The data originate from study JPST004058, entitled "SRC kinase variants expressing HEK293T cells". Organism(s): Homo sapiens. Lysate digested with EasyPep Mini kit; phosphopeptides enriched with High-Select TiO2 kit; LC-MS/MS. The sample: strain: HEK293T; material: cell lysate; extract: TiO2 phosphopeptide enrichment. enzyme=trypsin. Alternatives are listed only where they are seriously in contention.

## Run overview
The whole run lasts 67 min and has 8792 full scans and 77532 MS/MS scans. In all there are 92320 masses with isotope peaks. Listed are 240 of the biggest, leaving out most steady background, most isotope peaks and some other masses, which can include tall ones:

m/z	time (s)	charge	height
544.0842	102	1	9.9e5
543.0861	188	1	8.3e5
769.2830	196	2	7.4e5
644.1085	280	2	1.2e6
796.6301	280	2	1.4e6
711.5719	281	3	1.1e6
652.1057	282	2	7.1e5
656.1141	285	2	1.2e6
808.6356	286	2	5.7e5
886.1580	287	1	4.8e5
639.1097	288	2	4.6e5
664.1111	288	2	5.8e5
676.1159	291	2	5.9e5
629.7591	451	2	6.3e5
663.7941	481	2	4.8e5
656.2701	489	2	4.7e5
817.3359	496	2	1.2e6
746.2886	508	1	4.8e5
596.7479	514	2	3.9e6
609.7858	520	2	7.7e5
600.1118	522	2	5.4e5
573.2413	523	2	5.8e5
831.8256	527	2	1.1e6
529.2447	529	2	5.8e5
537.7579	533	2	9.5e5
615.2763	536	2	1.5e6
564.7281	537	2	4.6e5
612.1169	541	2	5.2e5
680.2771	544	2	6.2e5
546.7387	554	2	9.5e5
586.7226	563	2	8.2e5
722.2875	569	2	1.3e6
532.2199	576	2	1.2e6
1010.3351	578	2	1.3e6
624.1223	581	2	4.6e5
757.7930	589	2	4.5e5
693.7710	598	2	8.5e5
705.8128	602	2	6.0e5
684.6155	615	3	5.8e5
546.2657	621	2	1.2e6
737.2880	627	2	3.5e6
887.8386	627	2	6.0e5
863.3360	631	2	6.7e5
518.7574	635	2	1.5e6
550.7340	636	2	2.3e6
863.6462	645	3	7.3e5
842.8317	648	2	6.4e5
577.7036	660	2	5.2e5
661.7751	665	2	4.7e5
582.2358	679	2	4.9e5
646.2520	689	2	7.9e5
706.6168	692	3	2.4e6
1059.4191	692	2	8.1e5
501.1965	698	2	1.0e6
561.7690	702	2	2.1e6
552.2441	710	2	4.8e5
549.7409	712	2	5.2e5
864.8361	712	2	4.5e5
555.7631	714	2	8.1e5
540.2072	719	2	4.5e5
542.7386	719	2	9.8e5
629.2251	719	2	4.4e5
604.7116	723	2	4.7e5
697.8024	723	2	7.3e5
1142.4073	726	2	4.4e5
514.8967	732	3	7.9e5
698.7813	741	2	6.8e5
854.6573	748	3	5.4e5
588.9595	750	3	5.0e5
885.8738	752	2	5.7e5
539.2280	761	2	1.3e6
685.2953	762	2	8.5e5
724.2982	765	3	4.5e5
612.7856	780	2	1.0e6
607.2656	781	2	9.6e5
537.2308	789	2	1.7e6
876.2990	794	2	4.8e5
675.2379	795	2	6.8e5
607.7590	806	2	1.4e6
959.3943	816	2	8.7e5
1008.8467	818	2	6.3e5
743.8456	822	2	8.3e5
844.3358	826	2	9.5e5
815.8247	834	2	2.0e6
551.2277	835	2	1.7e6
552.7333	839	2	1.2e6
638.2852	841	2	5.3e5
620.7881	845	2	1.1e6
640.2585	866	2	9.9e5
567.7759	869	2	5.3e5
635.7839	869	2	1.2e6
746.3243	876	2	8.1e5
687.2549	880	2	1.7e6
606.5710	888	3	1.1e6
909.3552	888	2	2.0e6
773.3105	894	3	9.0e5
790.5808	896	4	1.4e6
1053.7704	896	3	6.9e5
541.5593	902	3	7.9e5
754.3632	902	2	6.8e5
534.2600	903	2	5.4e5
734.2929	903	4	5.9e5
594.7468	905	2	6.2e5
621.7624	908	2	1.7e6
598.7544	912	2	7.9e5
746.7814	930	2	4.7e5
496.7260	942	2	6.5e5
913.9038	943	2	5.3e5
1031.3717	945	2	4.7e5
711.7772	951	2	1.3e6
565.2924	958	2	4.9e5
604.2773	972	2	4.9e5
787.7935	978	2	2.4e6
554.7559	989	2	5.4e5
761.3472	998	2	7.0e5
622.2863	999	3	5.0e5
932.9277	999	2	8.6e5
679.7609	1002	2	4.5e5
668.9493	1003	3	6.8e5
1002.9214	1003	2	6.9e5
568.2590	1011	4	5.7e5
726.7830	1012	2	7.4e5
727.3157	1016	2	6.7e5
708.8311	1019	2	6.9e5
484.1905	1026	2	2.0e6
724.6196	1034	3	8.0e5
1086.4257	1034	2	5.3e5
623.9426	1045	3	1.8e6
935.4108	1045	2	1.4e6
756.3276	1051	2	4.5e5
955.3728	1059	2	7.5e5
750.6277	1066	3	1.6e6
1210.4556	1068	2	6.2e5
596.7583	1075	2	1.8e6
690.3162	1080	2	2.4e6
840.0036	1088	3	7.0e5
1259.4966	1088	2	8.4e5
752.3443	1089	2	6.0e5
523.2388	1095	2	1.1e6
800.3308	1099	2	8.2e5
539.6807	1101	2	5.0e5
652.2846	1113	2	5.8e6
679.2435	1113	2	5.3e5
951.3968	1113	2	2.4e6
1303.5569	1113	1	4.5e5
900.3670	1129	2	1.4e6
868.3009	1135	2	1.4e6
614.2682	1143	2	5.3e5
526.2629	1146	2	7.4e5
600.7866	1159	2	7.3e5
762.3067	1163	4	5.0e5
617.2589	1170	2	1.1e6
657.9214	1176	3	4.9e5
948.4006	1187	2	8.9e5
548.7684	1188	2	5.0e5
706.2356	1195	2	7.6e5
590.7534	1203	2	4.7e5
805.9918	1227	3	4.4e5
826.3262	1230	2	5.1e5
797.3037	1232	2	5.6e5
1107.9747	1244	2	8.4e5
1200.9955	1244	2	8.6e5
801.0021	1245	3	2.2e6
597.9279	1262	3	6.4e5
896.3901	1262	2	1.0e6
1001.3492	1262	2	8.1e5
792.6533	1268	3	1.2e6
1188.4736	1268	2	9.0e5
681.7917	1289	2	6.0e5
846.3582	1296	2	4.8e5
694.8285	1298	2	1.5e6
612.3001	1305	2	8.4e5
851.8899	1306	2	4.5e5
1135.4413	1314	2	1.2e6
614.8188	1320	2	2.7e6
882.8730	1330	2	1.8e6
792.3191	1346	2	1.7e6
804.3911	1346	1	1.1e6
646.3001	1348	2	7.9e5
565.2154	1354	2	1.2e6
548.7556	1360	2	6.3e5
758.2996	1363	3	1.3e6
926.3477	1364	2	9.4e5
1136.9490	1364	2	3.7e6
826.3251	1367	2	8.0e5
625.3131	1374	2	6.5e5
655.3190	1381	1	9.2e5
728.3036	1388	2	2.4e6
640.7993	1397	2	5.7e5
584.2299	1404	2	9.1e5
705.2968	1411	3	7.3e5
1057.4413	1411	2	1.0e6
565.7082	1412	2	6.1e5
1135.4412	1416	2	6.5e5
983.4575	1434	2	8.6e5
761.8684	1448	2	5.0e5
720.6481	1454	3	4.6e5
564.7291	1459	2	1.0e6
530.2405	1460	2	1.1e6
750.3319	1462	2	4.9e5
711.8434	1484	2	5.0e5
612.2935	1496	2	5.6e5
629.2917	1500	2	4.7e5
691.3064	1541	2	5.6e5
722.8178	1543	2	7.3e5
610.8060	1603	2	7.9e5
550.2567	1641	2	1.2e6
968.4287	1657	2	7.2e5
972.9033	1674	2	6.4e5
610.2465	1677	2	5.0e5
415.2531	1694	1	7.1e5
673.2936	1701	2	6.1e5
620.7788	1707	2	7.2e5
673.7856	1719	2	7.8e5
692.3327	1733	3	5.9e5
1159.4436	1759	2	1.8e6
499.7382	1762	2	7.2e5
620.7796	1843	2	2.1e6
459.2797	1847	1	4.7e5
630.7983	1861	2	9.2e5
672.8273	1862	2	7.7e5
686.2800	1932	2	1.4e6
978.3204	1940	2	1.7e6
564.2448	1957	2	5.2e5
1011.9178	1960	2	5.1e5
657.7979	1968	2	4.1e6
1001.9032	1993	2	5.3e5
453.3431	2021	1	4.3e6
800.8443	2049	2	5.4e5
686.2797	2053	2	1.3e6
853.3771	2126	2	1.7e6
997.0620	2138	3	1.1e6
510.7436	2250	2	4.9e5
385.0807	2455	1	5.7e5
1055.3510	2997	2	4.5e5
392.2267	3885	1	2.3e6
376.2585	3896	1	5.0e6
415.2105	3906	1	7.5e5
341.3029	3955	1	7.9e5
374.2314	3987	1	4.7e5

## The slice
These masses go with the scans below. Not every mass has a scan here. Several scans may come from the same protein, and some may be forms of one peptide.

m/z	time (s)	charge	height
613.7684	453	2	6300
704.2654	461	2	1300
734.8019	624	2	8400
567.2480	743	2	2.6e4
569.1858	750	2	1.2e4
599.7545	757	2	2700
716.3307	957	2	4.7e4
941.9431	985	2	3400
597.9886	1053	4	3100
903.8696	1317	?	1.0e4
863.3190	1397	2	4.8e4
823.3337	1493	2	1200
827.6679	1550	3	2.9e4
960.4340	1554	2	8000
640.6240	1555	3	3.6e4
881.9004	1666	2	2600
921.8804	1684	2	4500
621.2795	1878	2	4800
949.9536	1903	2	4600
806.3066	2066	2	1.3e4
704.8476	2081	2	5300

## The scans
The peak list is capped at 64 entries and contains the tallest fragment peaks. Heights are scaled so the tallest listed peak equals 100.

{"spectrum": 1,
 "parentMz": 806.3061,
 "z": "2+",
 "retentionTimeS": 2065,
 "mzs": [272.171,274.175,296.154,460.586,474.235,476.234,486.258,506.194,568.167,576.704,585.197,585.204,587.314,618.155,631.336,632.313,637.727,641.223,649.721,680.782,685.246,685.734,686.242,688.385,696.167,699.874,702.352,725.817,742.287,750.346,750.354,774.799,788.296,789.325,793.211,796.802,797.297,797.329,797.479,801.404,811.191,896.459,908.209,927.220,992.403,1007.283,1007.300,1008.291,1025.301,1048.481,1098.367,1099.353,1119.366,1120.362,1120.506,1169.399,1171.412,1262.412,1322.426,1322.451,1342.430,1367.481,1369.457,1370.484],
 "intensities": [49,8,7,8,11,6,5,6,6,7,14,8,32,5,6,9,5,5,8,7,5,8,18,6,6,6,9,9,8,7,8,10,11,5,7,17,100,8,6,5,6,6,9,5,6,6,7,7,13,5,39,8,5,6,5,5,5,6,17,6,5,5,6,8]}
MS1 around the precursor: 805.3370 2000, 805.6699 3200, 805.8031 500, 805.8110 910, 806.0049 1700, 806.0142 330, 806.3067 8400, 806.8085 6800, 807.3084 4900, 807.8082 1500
Plausible peptides:
#1 KDSS(ph)S(ph)QTMPVEDK | 30%
#2 KDS(ph)S(ph)SQTMPVEDK | 25%
#3 KDS(ph)SS(ph)QTMPVEDK | 15%
#4 KDSSS(ph)QT(ph)MPVEDK | 10%
From: Cip1-interacting zinc finger protein (CIZ1, Q9ULV3), if the peptide is right
Ion assignments, assuming the first: 587.314: y5+ | 474.235: y8++ | 641.223: y10++ | 793.211: b6+ | 1025.301: b8+ | 1007.300: b8-H2O+ | 1008.291: b8-NH3+ | 797.297: precursor-H2O++

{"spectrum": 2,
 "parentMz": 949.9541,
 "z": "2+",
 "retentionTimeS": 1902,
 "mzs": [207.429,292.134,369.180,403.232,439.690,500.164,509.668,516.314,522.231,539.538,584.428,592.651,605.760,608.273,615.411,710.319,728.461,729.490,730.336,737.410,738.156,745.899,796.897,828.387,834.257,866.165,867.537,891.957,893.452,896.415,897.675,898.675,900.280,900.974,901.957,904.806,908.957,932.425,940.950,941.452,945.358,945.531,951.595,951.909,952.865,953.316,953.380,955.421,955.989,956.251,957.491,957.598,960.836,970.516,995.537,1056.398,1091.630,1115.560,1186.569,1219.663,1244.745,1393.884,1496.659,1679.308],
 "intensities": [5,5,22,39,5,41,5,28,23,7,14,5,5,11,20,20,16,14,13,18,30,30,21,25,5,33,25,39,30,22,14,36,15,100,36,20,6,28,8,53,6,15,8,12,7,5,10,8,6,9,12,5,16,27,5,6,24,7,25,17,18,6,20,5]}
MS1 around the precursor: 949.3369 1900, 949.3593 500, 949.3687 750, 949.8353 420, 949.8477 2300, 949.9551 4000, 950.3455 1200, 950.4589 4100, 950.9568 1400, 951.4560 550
Plausible peptides:
#1 (pyro)-QAQTQTS(ph)PEHLVLQQK | 50%
#2 (pyro)-QAQT(ph)QTSPEHLVLQQK | 20%
#3 (pyro)-QAQTQT(ph)SPEHLVLQQK | 15%
From: Cip1-interacting zinc finger protein (CIZ1, Q9ULV3)
Ion assignments, assuming the first: 403.232: y3+ | 516.314: y4+ | 728.461: y6+ | 1091.630: y9+ | 1496.659: b13+ | 745.899: y13-H3PO4++ | 522.231: b5-H2O+ | 710.319: b7-H3PO4+ | 1186.569: b11-H3PO4+ | 900.974: precursor-H3PO4++ | 940.950: precursor-H2O++ | 941.452: precursor-NH3++

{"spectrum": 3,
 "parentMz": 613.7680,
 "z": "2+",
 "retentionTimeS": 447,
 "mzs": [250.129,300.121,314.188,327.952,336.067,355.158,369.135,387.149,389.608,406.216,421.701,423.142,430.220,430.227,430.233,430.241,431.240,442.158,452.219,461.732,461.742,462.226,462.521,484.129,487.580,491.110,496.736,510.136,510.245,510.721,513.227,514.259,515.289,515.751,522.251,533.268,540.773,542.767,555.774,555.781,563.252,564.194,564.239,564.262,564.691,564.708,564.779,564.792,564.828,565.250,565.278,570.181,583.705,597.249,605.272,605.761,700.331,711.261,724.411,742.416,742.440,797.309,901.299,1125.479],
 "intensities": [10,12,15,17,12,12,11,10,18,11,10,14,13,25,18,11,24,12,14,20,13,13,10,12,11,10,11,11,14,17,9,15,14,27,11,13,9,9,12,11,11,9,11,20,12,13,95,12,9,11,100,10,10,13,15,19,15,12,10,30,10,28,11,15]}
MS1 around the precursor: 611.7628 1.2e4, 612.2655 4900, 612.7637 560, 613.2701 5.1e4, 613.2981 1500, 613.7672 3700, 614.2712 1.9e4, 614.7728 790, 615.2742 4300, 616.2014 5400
Plausible peptides:
#1 TSES(ph)PSKPGEK | 85%
From: a variant or close relative of Calpastatin (CAST, P20810)
Ion assignments: 430.227: y4+ | 742.416: y7+ | 1125.479: y10+ | 563.252: y10++ | 797.309: b7+ | 724.411: y7-H2O+ | 406.216: y8-H3PO4++ | 510.721: y9-H2O++ | 514.259: y10-H3PO4++ | 300.121: b3-H2O+ | 387.149: b4-H3PO4+ | 564.779: precursor-H3PO4++

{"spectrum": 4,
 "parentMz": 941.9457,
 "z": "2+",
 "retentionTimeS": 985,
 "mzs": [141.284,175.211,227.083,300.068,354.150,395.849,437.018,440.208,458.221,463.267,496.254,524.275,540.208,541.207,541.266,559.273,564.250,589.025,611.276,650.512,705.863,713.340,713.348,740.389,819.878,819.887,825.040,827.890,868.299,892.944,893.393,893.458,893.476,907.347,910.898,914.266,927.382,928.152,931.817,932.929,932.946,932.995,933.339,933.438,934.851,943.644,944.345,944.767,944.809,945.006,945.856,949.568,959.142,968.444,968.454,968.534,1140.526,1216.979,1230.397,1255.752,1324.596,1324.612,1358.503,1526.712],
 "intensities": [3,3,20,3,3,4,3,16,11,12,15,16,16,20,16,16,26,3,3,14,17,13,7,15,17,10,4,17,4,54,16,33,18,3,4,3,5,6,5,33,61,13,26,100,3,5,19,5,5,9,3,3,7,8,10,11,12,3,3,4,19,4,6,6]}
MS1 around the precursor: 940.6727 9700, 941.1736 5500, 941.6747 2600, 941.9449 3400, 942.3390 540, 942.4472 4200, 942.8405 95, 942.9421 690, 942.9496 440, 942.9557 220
Plausible peptides:
#1 EVQTTPSTASNKVS(ph)PEK | 98%
From: Lysophosphatidylcholine acyltransferase 2 (LPCAT2, Q7L5N7)
Ion assignments: 540.208: y4+ | 968.444: y8+ | 1140.526: y10+ | 1324.612: y12+ | 713.340: y13++ | 1526.712: y14+ | 827.890: y15++ | 458.221: b4+ | 559.273: b5+ | 440.208: b4-H2O+ | 541.266: b5-H2O+ | 932.946: precursor-H2O++ | 933.438: precursor-NH3++

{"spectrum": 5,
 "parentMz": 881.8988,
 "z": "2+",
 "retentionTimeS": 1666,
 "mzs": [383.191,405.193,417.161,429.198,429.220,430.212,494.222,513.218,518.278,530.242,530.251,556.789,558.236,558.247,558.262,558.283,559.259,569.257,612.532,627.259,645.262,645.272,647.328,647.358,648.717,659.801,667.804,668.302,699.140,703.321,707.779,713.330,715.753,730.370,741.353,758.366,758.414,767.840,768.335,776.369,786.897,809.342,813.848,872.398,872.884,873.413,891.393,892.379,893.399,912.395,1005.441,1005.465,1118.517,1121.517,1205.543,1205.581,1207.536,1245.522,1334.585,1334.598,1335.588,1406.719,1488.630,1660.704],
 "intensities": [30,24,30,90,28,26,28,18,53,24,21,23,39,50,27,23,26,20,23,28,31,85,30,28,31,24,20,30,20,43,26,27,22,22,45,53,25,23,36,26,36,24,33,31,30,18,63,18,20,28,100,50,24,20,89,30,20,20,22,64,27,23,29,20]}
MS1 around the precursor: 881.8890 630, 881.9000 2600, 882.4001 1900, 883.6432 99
Plausible peptides:
#1 IDEAESLNDEELEEK | 99%
From: SWI/SNF-related matrix-associated actin-dependent regulator of chromatin subfamily A member 5 (SMARCA5, O60264)
Ion assignments: 405.193: y3+ | 518.278: y4+ | 647.328: y5+ | 776.369: y6+ | 891.393: y7+ | 1005.441: y8+ | 1118.517: y9+ | 1205.543: y10+ | 1334.598: y11+ | 667.804: y11++ | 703.321: y12++ | 767.840: y13++ | 429.198: b4+ | 558.236: b5+ | 645.272: b6+ | 758.366: b7+ | 872.398: b8+ | 1245.522: b11+ | 494.222: y8-H2O++ | 627.259: b6-H2O+ | 530.242: a5+ | 872.884: precursor-H2O++ | 417.161: int. EAES | 668.302: y11++ isotope | 768.335: y13++ isotope

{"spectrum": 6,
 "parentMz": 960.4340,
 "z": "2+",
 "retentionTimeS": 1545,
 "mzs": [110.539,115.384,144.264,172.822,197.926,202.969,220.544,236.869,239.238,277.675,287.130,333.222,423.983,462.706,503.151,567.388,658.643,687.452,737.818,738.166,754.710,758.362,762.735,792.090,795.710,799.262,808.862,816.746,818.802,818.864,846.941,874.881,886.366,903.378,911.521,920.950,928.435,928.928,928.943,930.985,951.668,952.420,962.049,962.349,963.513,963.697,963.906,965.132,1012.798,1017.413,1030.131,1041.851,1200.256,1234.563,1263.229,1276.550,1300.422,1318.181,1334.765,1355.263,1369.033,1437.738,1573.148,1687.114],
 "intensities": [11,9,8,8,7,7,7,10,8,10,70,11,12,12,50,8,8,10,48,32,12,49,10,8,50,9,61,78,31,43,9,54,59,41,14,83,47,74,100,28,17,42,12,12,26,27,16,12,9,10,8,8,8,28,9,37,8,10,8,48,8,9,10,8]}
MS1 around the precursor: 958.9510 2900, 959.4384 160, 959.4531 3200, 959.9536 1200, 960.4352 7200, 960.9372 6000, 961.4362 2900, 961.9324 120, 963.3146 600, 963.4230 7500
Plausible peptides:
#1 TGQPM(ox)INLY(ph)TDRETGK | 40%
#2 TGQPM(ox)INLYTDRET(ph)GK | 10%
#3 TGQPM(ox)INLYT(ph)DRETGK | 5%
From: RNA-binding protein FUS (FUS, P35637), if the peptide is right
Ion assignments, assuming the first: 1276.550: y10+ | 287.130: b3+ | 758.362: b7+ | 808.862: y13-NH3++ | 928.435: precursor-CH4SO++ | 928.928: precursor-CH4SO++ isotope | 928.943: precursor-CH4SO++ isotope

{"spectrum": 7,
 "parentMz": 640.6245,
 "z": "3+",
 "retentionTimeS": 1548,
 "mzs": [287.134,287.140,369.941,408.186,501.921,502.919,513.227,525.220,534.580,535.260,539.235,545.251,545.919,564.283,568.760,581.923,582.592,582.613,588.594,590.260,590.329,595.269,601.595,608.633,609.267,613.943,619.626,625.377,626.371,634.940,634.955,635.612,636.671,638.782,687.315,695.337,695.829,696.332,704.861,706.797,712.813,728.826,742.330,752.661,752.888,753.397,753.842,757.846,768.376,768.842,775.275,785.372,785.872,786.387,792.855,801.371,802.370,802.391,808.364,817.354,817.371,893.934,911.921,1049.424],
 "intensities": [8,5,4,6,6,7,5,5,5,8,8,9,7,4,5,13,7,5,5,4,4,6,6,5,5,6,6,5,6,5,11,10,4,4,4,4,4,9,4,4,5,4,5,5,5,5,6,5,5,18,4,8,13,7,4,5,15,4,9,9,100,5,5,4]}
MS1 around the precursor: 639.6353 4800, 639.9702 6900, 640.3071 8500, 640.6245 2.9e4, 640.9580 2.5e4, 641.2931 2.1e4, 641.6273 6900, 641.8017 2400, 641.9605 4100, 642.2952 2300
Plausible peptides:
#1 TGQPM(ox)INLY(ph)TDRETGK | 85%
From: RNA-binding protein FUS (FUS, P35637)
Ion assignments: 590.329: y5+ | 1049.424: y8+ | 525.220: y8++ | 638.782: y10++ | 695.337: y11++ | 768.842: y12++ | 817.371: y13++ | 545.251: y13+++ | 287.134: b3+ | 785.372: y13-CH4SO++ | 808.364: y13-H2O++ | 634.955: precursor-NH3+++ | 785.872: y13-CH4SO++ isotope

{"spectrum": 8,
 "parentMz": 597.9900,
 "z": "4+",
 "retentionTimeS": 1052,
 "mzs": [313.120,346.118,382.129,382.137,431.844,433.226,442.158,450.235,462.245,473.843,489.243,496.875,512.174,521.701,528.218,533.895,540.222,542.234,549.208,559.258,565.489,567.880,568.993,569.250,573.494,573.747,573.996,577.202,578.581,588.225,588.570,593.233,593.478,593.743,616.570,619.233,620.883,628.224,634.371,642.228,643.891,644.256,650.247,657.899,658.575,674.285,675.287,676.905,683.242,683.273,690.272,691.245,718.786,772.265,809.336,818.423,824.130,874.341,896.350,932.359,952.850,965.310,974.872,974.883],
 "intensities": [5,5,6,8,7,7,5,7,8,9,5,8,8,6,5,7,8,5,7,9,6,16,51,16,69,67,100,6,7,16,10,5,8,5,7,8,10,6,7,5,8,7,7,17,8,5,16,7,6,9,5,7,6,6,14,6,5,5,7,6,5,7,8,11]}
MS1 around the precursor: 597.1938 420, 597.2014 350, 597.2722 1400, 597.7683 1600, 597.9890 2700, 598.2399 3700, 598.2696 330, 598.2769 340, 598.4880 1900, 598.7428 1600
Plausible peptides:
#1 DTEGC(cam)DRGWHKFQGHC(cam)Y(ph)R | 60%
From: Neurocan core protein (NCAN, O14594), if the peptide is right
Ion assignments: 772.265: y5+ | 346.118: b3+ | 809.336: b13++ | 442.158: y6-NH3++ | 573.494: precursor-H3PO4++++ | 593.478: precursor-H2O++++ | 593.743: precursor-NH3++++ | 573.747: precursor-H3PO4++++ isotope | 573.996: precursor-H3PO4++++ 2nd isotope

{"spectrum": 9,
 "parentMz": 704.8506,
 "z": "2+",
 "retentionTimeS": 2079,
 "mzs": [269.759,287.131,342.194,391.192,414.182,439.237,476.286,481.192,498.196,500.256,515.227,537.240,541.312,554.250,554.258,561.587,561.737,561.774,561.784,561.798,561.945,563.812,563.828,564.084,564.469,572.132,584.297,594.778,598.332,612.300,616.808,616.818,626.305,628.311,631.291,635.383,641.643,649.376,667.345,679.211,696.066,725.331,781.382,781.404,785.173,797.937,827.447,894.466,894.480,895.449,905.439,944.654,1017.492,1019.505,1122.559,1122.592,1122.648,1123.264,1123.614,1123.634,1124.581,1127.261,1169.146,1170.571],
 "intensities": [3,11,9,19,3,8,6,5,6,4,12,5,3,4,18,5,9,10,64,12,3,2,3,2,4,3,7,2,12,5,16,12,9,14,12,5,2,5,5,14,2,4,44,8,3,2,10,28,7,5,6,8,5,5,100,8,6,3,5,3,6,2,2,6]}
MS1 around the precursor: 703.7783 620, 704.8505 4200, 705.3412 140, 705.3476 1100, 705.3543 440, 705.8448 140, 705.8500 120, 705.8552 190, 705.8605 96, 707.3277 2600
Plausible peptides:
#1 TGQPMINLYTDR | 99%
From: RNA-binding protein FUS (FUS, P35637)
Ion assignments: 391.192: y3+ | 554.258: y4+ | 667.345: y5+ | 781.382: y6+ | 894.466: y7+ | 1122.559: y9+ | 561.784: y9++ | 287.131: b3+ | 515.227: b5+ | 628.311: b6+ | 616.808: y10-H2O++ | 498.196: b5-NH3+ | 725.331: b7-NH3+ | 414.182: int. GQPM

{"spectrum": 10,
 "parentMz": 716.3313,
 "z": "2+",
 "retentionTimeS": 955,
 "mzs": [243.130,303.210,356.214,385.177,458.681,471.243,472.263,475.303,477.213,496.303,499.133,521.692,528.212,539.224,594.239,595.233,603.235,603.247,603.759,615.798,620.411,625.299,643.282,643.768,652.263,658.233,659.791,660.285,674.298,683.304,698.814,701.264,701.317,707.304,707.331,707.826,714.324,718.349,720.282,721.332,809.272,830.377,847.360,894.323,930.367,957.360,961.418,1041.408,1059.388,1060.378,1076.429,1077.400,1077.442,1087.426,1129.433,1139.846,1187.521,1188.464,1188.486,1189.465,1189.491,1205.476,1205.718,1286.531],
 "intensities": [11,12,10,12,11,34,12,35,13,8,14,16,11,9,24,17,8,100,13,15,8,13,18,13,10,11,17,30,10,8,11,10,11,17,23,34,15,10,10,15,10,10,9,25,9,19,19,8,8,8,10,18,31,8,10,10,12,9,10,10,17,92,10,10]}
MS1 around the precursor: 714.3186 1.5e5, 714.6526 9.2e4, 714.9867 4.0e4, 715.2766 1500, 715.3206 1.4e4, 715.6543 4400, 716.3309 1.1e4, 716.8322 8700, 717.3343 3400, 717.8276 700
Plausible peptides:
#1 ELLDTELDLY(ph)K | 80%
From: RNA-binding protein 26 (RBM26, Q5T8P6), if the peptide is right
Ion assignments: 961.418: y7+ | 243.130: b2+ | 356.214: b3+ | 471.243: b4+ | 714.324: y5-NH3+ | 707.331: precursor-H2O++ | 707.826: precursor-NH3++

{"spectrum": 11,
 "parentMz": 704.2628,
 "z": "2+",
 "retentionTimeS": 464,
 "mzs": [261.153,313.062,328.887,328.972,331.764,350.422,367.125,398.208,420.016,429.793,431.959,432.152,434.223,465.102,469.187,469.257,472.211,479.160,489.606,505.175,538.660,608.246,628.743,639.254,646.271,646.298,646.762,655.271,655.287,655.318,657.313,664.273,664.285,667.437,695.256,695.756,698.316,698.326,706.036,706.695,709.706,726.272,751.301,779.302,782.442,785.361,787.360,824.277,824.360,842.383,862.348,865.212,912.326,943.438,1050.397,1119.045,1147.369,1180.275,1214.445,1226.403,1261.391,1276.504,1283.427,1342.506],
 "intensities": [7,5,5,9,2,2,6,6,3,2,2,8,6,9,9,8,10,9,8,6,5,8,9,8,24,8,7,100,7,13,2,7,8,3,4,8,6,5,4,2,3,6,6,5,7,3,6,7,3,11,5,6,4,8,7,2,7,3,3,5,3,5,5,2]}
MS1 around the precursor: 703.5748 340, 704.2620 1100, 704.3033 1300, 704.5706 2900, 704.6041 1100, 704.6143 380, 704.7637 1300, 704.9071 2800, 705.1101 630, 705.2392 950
Plausible peptides:
#1 (pyro)-QAS(ph)DTGSNDAHNK | 99%
From: Calpastatin (CAST, P20810)
Ion assignments: 261.153: y2+ | 398.208: y3+ | 469.257: y4+ | 698.326: y6+ | 785.361: y7+ | 842.383: y8+ | 943.438: y9+ | 472.211: y9++ | 465.102: b4+ | 1147.369: b11+ | 1261.391: b12+ | 824.360: y8-H2O+ | 367.125: b4-H3PO4+ | 726.272: b8-H3PO4+ | 912.326: b10-H3PO4+ | 655.271: precursor-H3PO4++ | 695.256: precursor-H2O++ | 695.756: precursor-NH3++

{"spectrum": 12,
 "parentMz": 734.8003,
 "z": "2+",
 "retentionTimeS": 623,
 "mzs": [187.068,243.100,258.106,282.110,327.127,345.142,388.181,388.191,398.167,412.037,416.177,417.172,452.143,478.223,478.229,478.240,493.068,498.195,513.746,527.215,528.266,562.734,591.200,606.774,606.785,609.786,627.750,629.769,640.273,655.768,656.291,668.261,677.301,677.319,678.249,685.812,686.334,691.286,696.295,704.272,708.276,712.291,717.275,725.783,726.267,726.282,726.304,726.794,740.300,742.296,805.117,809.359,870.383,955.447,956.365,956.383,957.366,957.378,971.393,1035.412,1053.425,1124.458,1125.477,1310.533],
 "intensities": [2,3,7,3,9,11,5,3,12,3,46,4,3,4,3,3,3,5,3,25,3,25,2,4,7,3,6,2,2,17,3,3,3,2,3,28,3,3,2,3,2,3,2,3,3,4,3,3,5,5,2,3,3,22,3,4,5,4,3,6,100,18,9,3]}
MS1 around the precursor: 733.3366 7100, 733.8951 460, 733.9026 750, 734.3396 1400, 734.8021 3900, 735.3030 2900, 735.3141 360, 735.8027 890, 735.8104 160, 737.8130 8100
Plausible peptides:
#1 SAGEAPSENQSPS(ph)K | 60%
#2 SAGEAPSENQS(ph)PSK | 40%
From: PWWP domain-containing protein 2A (PWWP2A, Q96N64)
Ion assignments, assuming the first: 498.195: y4+ | 740.300: y6+ | 956.365: y8+ | 1053.425: y9+ | 527.215: y9++ | 1124.458: y10+ | 562.734: y10++ | 1310.533: y12+ | 655.768: y12++ | 691.286: y13++ | 345.142: b4+ | 416.177: b5+ | 971.393: b10+ | 955.447: y9-H3PO4+ | 1035.412: y9-H2O+ | 478.229: y9-H3PO4++ | 513.746: y10-H3PO4++ | 606.774: y12-H3PO4++ | 327.127: b4-H2O+ | 398.167: b5-H2O+ | 388.181: a5+ | 685.812: precursor-H3PO4++ | 725.783: precursor-H2O++ | 726.282: precursor-NH3++ | 258.106: int. AGE

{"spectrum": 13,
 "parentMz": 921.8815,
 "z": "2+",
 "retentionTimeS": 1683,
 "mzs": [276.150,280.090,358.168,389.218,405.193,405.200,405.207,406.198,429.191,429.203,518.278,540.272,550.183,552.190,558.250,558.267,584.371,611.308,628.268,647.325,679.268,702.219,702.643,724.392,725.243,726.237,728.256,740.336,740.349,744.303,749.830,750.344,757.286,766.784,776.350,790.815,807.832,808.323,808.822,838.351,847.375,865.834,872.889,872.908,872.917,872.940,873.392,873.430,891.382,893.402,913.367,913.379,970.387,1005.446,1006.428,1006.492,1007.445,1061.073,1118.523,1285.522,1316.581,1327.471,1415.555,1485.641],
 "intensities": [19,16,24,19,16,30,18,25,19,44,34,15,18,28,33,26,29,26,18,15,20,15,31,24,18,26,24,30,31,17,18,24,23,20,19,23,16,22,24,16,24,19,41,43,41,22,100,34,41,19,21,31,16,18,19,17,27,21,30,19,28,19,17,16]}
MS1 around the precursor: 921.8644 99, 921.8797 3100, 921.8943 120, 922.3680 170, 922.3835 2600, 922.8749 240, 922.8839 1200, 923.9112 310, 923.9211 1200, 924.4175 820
Relative to scan 5, the neutral mass is about 79.97 Da heavier. The peaks in common include scan 5's b4+, y3+, y4+, y5+, y7+, y8+ and y9+. Moved by the same mass, divided by the ion's charge: scan 5's b6+ to 725.243, y10+ to 1285.522, y13++ to 807.832.
Plausible peptides:
#1 IDEAES(ph)LNDEELEEK | 99%
From: SWI/SNF-related matrix-associated actin-dependent regulator of chromatin subfamily A member 5 (SMARCA5, O60264)
Ion assignments: 276.150: y2+ | 405.200: y3+ | 518.278: y4+ | 647.325: y5+ | 891.382: y7+ | 1005.446: y8+ | 1118.523: y9+ | 1285.522: y10+ | 807.832: y13++ | 358.168: b3+ | 429.203: b4+ | 558.250: b5+ | 725.243: b6+ | 873.392: y7-H2O+ | 1316.581: y11-H3PO4+ | 740.349: b7-H3PO4+ | 872.889: precursor-H3PO4++ | 913.367: precursor-NH3++

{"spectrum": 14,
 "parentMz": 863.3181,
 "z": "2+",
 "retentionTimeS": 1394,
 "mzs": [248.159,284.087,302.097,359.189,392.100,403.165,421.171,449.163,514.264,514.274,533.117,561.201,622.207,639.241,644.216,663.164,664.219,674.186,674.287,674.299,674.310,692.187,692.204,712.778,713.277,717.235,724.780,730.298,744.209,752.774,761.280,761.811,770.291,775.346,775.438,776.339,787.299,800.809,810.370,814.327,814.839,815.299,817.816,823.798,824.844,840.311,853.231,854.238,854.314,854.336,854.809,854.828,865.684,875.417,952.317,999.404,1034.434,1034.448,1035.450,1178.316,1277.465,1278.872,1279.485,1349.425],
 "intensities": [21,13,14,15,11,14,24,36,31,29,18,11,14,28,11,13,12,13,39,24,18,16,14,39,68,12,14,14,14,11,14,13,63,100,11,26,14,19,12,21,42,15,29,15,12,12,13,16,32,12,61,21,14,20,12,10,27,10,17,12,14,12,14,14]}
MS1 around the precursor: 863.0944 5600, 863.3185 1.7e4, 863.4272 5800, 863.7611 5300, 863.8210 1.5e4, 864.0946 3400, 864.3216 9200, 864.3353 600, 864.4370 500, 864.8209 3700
Plausible peptides:
#1 GEDFY(ph)C(cam)VTC(cam)HETK | 99%
From: Four and a half LIM domains protein 1 (FHL1, Q13642)
Ion assignments: 248.159: y2+ | 514.264: y4+ | 674.287: y5+ | 775.346: y6+ | 1034.434: y8+ | 1277.465: y9+ | 639.241: y9++ | 712.778: y10++ | 770.291: y11++ | 302.097: b3+ | 449.163: b4+ | 692.204: b5+ | 1349.425: b10+ | 359.189: y3-H2O+ | 761.280: y11-H2O++ | 284.087: b3-H2O+ | 674.186: b5-H2O+ | 421.171: a4+ | 814.327: precursor-H3PO4++ | 854.314: precursor-H2O++ | 854.809: precursor-NH3++ | 713.277: y10++ isotope

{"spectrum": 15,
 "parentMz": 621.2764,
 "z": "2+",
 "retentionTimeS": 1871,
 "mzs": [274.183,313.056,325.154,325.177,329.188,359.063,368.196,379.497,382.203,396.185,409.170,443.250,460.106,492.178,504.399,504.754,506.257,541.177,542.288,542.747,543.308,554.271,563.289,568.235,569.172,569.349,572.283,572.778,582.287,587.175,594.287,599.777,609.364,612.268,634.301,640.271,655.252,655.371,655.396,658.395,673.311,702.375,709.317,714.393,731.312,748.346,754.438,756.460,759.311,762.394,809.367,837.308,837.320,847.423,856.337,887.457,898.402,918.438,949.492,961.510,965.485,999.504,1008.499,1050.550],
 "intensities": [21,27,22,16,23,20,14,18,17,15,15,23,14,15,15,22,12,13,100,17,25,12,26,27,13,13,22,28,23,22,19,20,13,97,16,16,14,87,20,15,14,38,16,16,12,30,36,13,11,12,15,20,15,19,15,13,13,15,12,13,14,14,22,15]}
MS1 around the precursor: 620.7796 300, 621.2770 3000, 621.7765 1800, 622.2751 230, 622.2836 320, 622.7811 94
Plausible peptides:
#1 Y(ph)DEVLHMVR | 99%
From: Coatomer subunit alpha (COPA, P53621)
Ion assignments: 542.288: y4+ | 655.371: y5+ | 754.438: y6+ | 359.063: b2+ | 587.175: b4+ | 837.320: b6+ | 460.106: a3+ | 572.283: precursor-H3PO4++ | 612.268: precursor-H2O++

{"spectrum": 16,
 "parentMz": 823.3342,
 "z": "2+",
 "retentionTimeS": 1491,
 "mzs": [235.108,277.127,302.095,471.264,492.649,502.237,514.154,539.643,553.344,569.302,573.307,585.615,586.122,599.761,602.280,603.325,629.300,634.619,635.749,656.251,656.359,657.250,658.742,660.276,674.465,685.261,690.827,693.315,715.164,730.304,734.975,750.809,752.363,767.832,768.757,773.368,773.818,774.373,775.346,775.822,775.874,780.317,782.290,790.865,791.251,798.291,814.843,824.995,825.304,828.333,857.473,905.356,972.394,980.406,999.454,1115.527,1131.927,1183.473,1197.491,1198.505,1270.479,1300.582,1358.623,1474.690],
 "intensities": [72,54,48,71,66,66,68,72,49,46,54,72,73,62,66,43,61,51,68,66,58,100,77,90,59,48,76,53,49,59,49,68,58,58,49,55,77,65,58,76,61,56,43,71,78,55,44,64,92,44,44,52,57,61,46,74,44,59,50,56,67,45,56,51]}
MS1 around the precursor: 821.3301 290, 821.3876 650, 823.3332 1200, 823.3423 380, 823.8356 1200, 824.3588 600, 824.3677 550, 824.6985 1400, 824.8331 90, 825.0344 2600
Against scan 14, the neutral mass is about 79.97 Da lighter. Shared peaks include that scan's b3+ and y6+. Moved by the same mass, divided by the ion's charge: that scan's y9+ to 1197.491, y11++ to 730.304.
Plausible peptides:
#1 GEDFYC(cam)VTC(cam)HETK | 90%
From: Four and a half LIM domains protein 1 (FHL1, Q13642)
Ion assignments: 775.346: y6+ | 1197.491: y9+ | 730.304: y11++ | 302.095: b3+ | 972.394: b8+

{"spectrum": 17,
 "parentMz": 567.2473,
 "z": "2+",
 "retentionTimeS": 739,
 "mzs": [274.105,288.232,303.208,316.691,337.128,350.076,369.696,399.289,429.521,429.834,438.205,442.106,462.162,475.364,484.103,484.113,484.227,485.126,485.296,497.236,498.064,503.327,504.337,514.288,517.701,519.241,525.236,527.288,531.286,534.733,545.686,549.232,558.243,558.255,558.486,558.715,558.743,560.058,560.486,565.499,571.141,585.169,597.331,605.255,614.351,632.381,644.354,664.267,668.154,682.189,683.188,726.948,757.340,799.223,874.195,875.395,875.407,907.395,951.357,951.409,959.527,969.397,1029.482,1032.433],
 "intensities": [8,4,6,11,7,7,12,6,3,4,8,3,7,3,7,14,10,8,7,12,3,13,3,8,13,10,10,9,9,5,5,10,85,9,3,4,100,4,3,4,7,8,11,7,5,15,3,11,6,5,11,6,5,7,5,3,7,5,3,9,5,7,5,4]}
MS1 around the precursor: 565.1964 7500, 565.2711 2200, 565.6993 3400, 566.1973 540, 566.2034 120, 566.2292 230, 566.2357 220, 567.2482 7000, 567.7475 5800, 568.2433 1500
Plausible peptides:
#1 EEY(ph)ESLRK | 98%
From: E3 ubiquitin-protein ligase RNF169 (RNF169, Q8NCN4)
Ion assignments: 303.208: y2+ | 503.327: y4+ | 632.381: y5+ | 316.691: y5++ | 875.407: y6+ | 438.205: y6++ | 614.351: y5-H2O+ | 484.113: b3-H2O+ | 558.243: precursor-H2O++ | 558.743: precursor-NH3++

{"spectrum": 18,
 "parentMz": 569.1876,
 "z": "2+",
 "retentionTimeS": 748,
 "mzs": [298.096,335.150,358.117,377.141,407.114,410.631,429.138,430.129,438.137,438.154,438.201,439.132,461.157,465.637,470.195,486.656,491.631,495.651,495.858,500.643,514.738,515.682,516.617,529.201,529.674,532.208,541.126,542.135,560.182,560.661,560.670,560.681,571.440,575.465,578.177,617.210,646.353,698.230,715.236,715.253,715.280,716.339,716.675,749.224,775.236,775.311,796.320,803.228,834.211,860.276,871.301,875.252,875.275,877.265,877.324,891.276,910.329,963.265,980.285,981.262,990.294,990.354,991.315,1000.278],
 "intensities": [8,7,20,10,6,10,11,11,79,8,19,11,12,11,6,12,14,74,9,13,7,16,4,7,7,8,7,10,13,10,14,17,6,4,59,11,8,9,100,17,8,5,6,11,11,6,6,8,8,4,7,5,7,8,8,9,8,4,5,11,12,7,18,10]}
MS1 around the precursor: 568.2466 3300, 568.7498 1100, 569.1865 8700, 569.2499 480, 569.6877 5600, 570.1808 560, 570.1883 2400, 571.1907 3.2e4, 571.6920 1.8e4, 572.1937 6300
Plausible peptides:
#1 FDC(cam)HY(ph)C(cam)R | 99%
From: Four and a half LIM domains protein 1 (FHL1, Q13642)
Ion assignments: 335.150: y2+ | 578.177: y3+ | 715.236: y4+ | 358.117: y4++ | 875.275: y5+ | 438.137: y5++ | 990.294: y6+ | 495.651: y6++ | 560.182: b4+ | 803.228: b5+ | 963.265: b6+ | 560.670: precursor-NH3++ | 298.096: int. C(cam)H | 541.126: int. C(cam)HY(ph)

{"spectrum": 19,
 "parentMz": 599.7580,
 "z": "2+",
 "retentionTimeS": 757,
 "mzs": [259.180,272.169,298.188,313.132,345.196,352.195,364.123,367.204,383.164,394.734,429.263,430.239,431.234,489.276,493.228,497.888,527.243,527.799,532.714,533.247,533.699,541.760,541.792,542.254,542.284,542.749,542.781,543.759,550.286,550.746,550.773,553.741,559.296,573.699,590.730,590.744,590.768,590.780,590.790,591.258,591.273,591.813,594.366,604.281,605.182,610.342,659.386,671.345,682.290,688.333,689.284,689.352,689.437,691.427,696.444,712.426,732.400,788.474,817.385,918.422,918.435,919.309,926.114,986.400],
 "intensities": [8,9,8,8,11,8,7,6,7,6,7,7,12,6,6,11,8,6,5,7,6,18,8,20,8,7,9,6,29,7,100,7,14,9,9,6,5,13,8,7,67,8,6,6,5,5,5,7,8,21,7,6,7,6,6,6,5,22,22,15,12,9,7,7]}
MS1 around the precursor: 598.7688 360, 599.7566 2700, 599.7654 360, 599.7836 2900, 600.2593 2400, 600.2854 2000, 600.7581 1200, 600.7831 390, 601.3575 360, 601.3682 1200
Plausible peptides:
#1 S(ph)LTEEQQQR | 99%
From: TIMELESS-interacting protein (TIPIN, Q9BVW5)
Ion assignments: 431.234: y3+ | 559.296: y4+ | 688.333: y5+ | 918.422: y7+ | 364.123: b3-H2O+ | 550.773: precursor-H3PO4++ | 590.744: precursor-H2O++

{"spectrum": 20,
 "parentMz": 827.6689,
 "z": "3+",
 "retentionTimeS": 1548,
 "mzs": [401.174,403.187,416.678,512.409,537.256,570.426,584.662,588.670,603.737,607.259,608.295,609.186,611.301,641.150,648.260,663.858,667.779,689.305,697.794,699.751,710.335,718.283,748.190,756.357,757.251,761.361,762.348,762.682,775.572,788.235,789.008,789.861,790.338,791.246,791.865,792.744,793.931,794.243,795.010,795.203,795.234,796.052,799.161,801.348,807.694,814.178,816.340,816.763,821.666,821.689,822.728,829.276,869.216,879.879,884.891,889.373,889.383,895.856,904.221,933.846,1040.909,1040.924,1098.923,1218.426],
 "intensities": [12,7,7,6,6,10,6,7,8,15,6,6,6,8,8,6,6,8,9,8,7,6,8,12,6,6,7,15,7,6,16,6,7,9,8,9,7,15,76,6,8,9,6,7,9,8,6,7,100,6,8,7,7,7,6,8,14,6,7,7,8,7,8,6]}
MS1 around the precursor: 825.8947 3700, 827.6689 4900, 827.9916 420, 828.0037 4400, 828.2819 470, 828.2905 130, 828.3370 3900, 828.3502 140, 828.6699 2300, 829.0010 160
Plausible peptides:
#1 ERDHSPT(ph)PSVFNSDEERY(ph)R | 35%
#2 ERDHS(ph)PTPSVFNSDEERY(ph)R | 30%
#3 ERDHSPTPS(ph)VFNSDEERY(ph)R | 15%
#4 ERDHS(ph)PTPSVFNS(ph)DEERYR | 5%
From: Pre-mRNA 3'-end-processing factor FIP1 (FIP1L1, Q6UN15), if the peptide is right
Ion assignments, assuming the first: 416.678: y5++ | 648.260: y9++ | 697.794: y10++ | 1040.909: y16++ | 401.174: b3+ | 879.879: y14-H3PO4++ | 607.259: b5-H2O+ | 403.187: b7-H3PO4++ | 816.340: b14-H2O++ | 795.010: precursor-H3PO4+++ | 821.666: precursor-H2O+++

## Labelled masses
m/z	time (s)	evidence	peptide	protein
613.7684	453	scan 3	TSES(ph)PSKPGEK	a variant or close relative of CAST
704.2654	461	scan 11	(pyro)-QAS(ph)DTGSNDAHNK	CAST
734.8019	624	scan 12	SAGEAPSENQSPS(ph)K (site uncertain)	PWWP2A
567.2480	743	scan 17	EEY(ph)ESLRK	RNF169
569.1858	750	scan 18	FDC(cam)HY(ph)C(cam)R	FHL1
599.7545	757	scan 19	S(ph)LTEEQQQR	TIPIN
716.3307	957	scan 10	ELLDTELDLY(ph)K (uncertain)	RBM26, if the peptide is right
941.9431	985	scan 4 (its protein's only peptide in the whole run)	EVQTTPSTASNKVS(ph)PEK	LPCAT2 (rests on one peptide)
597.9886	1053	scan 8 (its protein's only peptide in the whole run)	DTEGC(cam)DRGWHKFQGHC(cam)Y(ph)R (uncertain)	NCAN, if the peptide is right (rests on one peptide)
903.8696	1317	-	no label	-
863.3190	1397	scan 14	GEDFY(ph)C(cam)VTC(cam)HETK	FHL1
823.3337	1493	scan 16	GEDFYC(cam)VTC(cam)HETK	FHL1
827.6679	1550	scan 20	ERDHSPT(ph)PSVFNSDEERY(ph)R (only a guess)	FIP1L1, if the peptide is right
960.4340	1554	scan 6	TGQPM(ox)INLY(ph)TDRETGK (only a guess)	FUS, if the peptide is right
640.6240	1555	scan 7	TGQPM(ox)INLY(ph)TDRETGK	FUS
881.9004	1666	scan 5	IDEAESLNDEELEEK	SMARCA5
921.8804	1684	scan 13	IDEAES(ph)LNDEELEEK	SMARCA5
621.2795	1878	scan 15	Y(ph)DEVLHMVR	COPA
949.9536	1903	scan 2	(pyro)-QAQTQTS(ph)PEHLVLQQK (site uncertain)	CIZ1
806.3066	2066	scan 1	KDSS(ph)S(ph)QTMPVEDK (only a guess)	CIZ1, if the peptide is right
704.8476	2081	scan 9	TGQPMINLYTDR	FUS

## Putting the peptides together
- Scans 3 and 11: 2 peptides of Calpastatin (CAST, P20810) or of its close relatives.
- Scans 7 and 9: 2 peptides of RNA-binding protein FUS (FUS, P35637). These scans cover residues 317-332 of its 526 residues. Scan 6 may belong here too.
- Scans 14, 16 and 18: 2 peptides of Four and a half LIM domains protein 1 (FHL1, Q13642). These scans cover residues 5-11 and 145-157 of its 323 residues.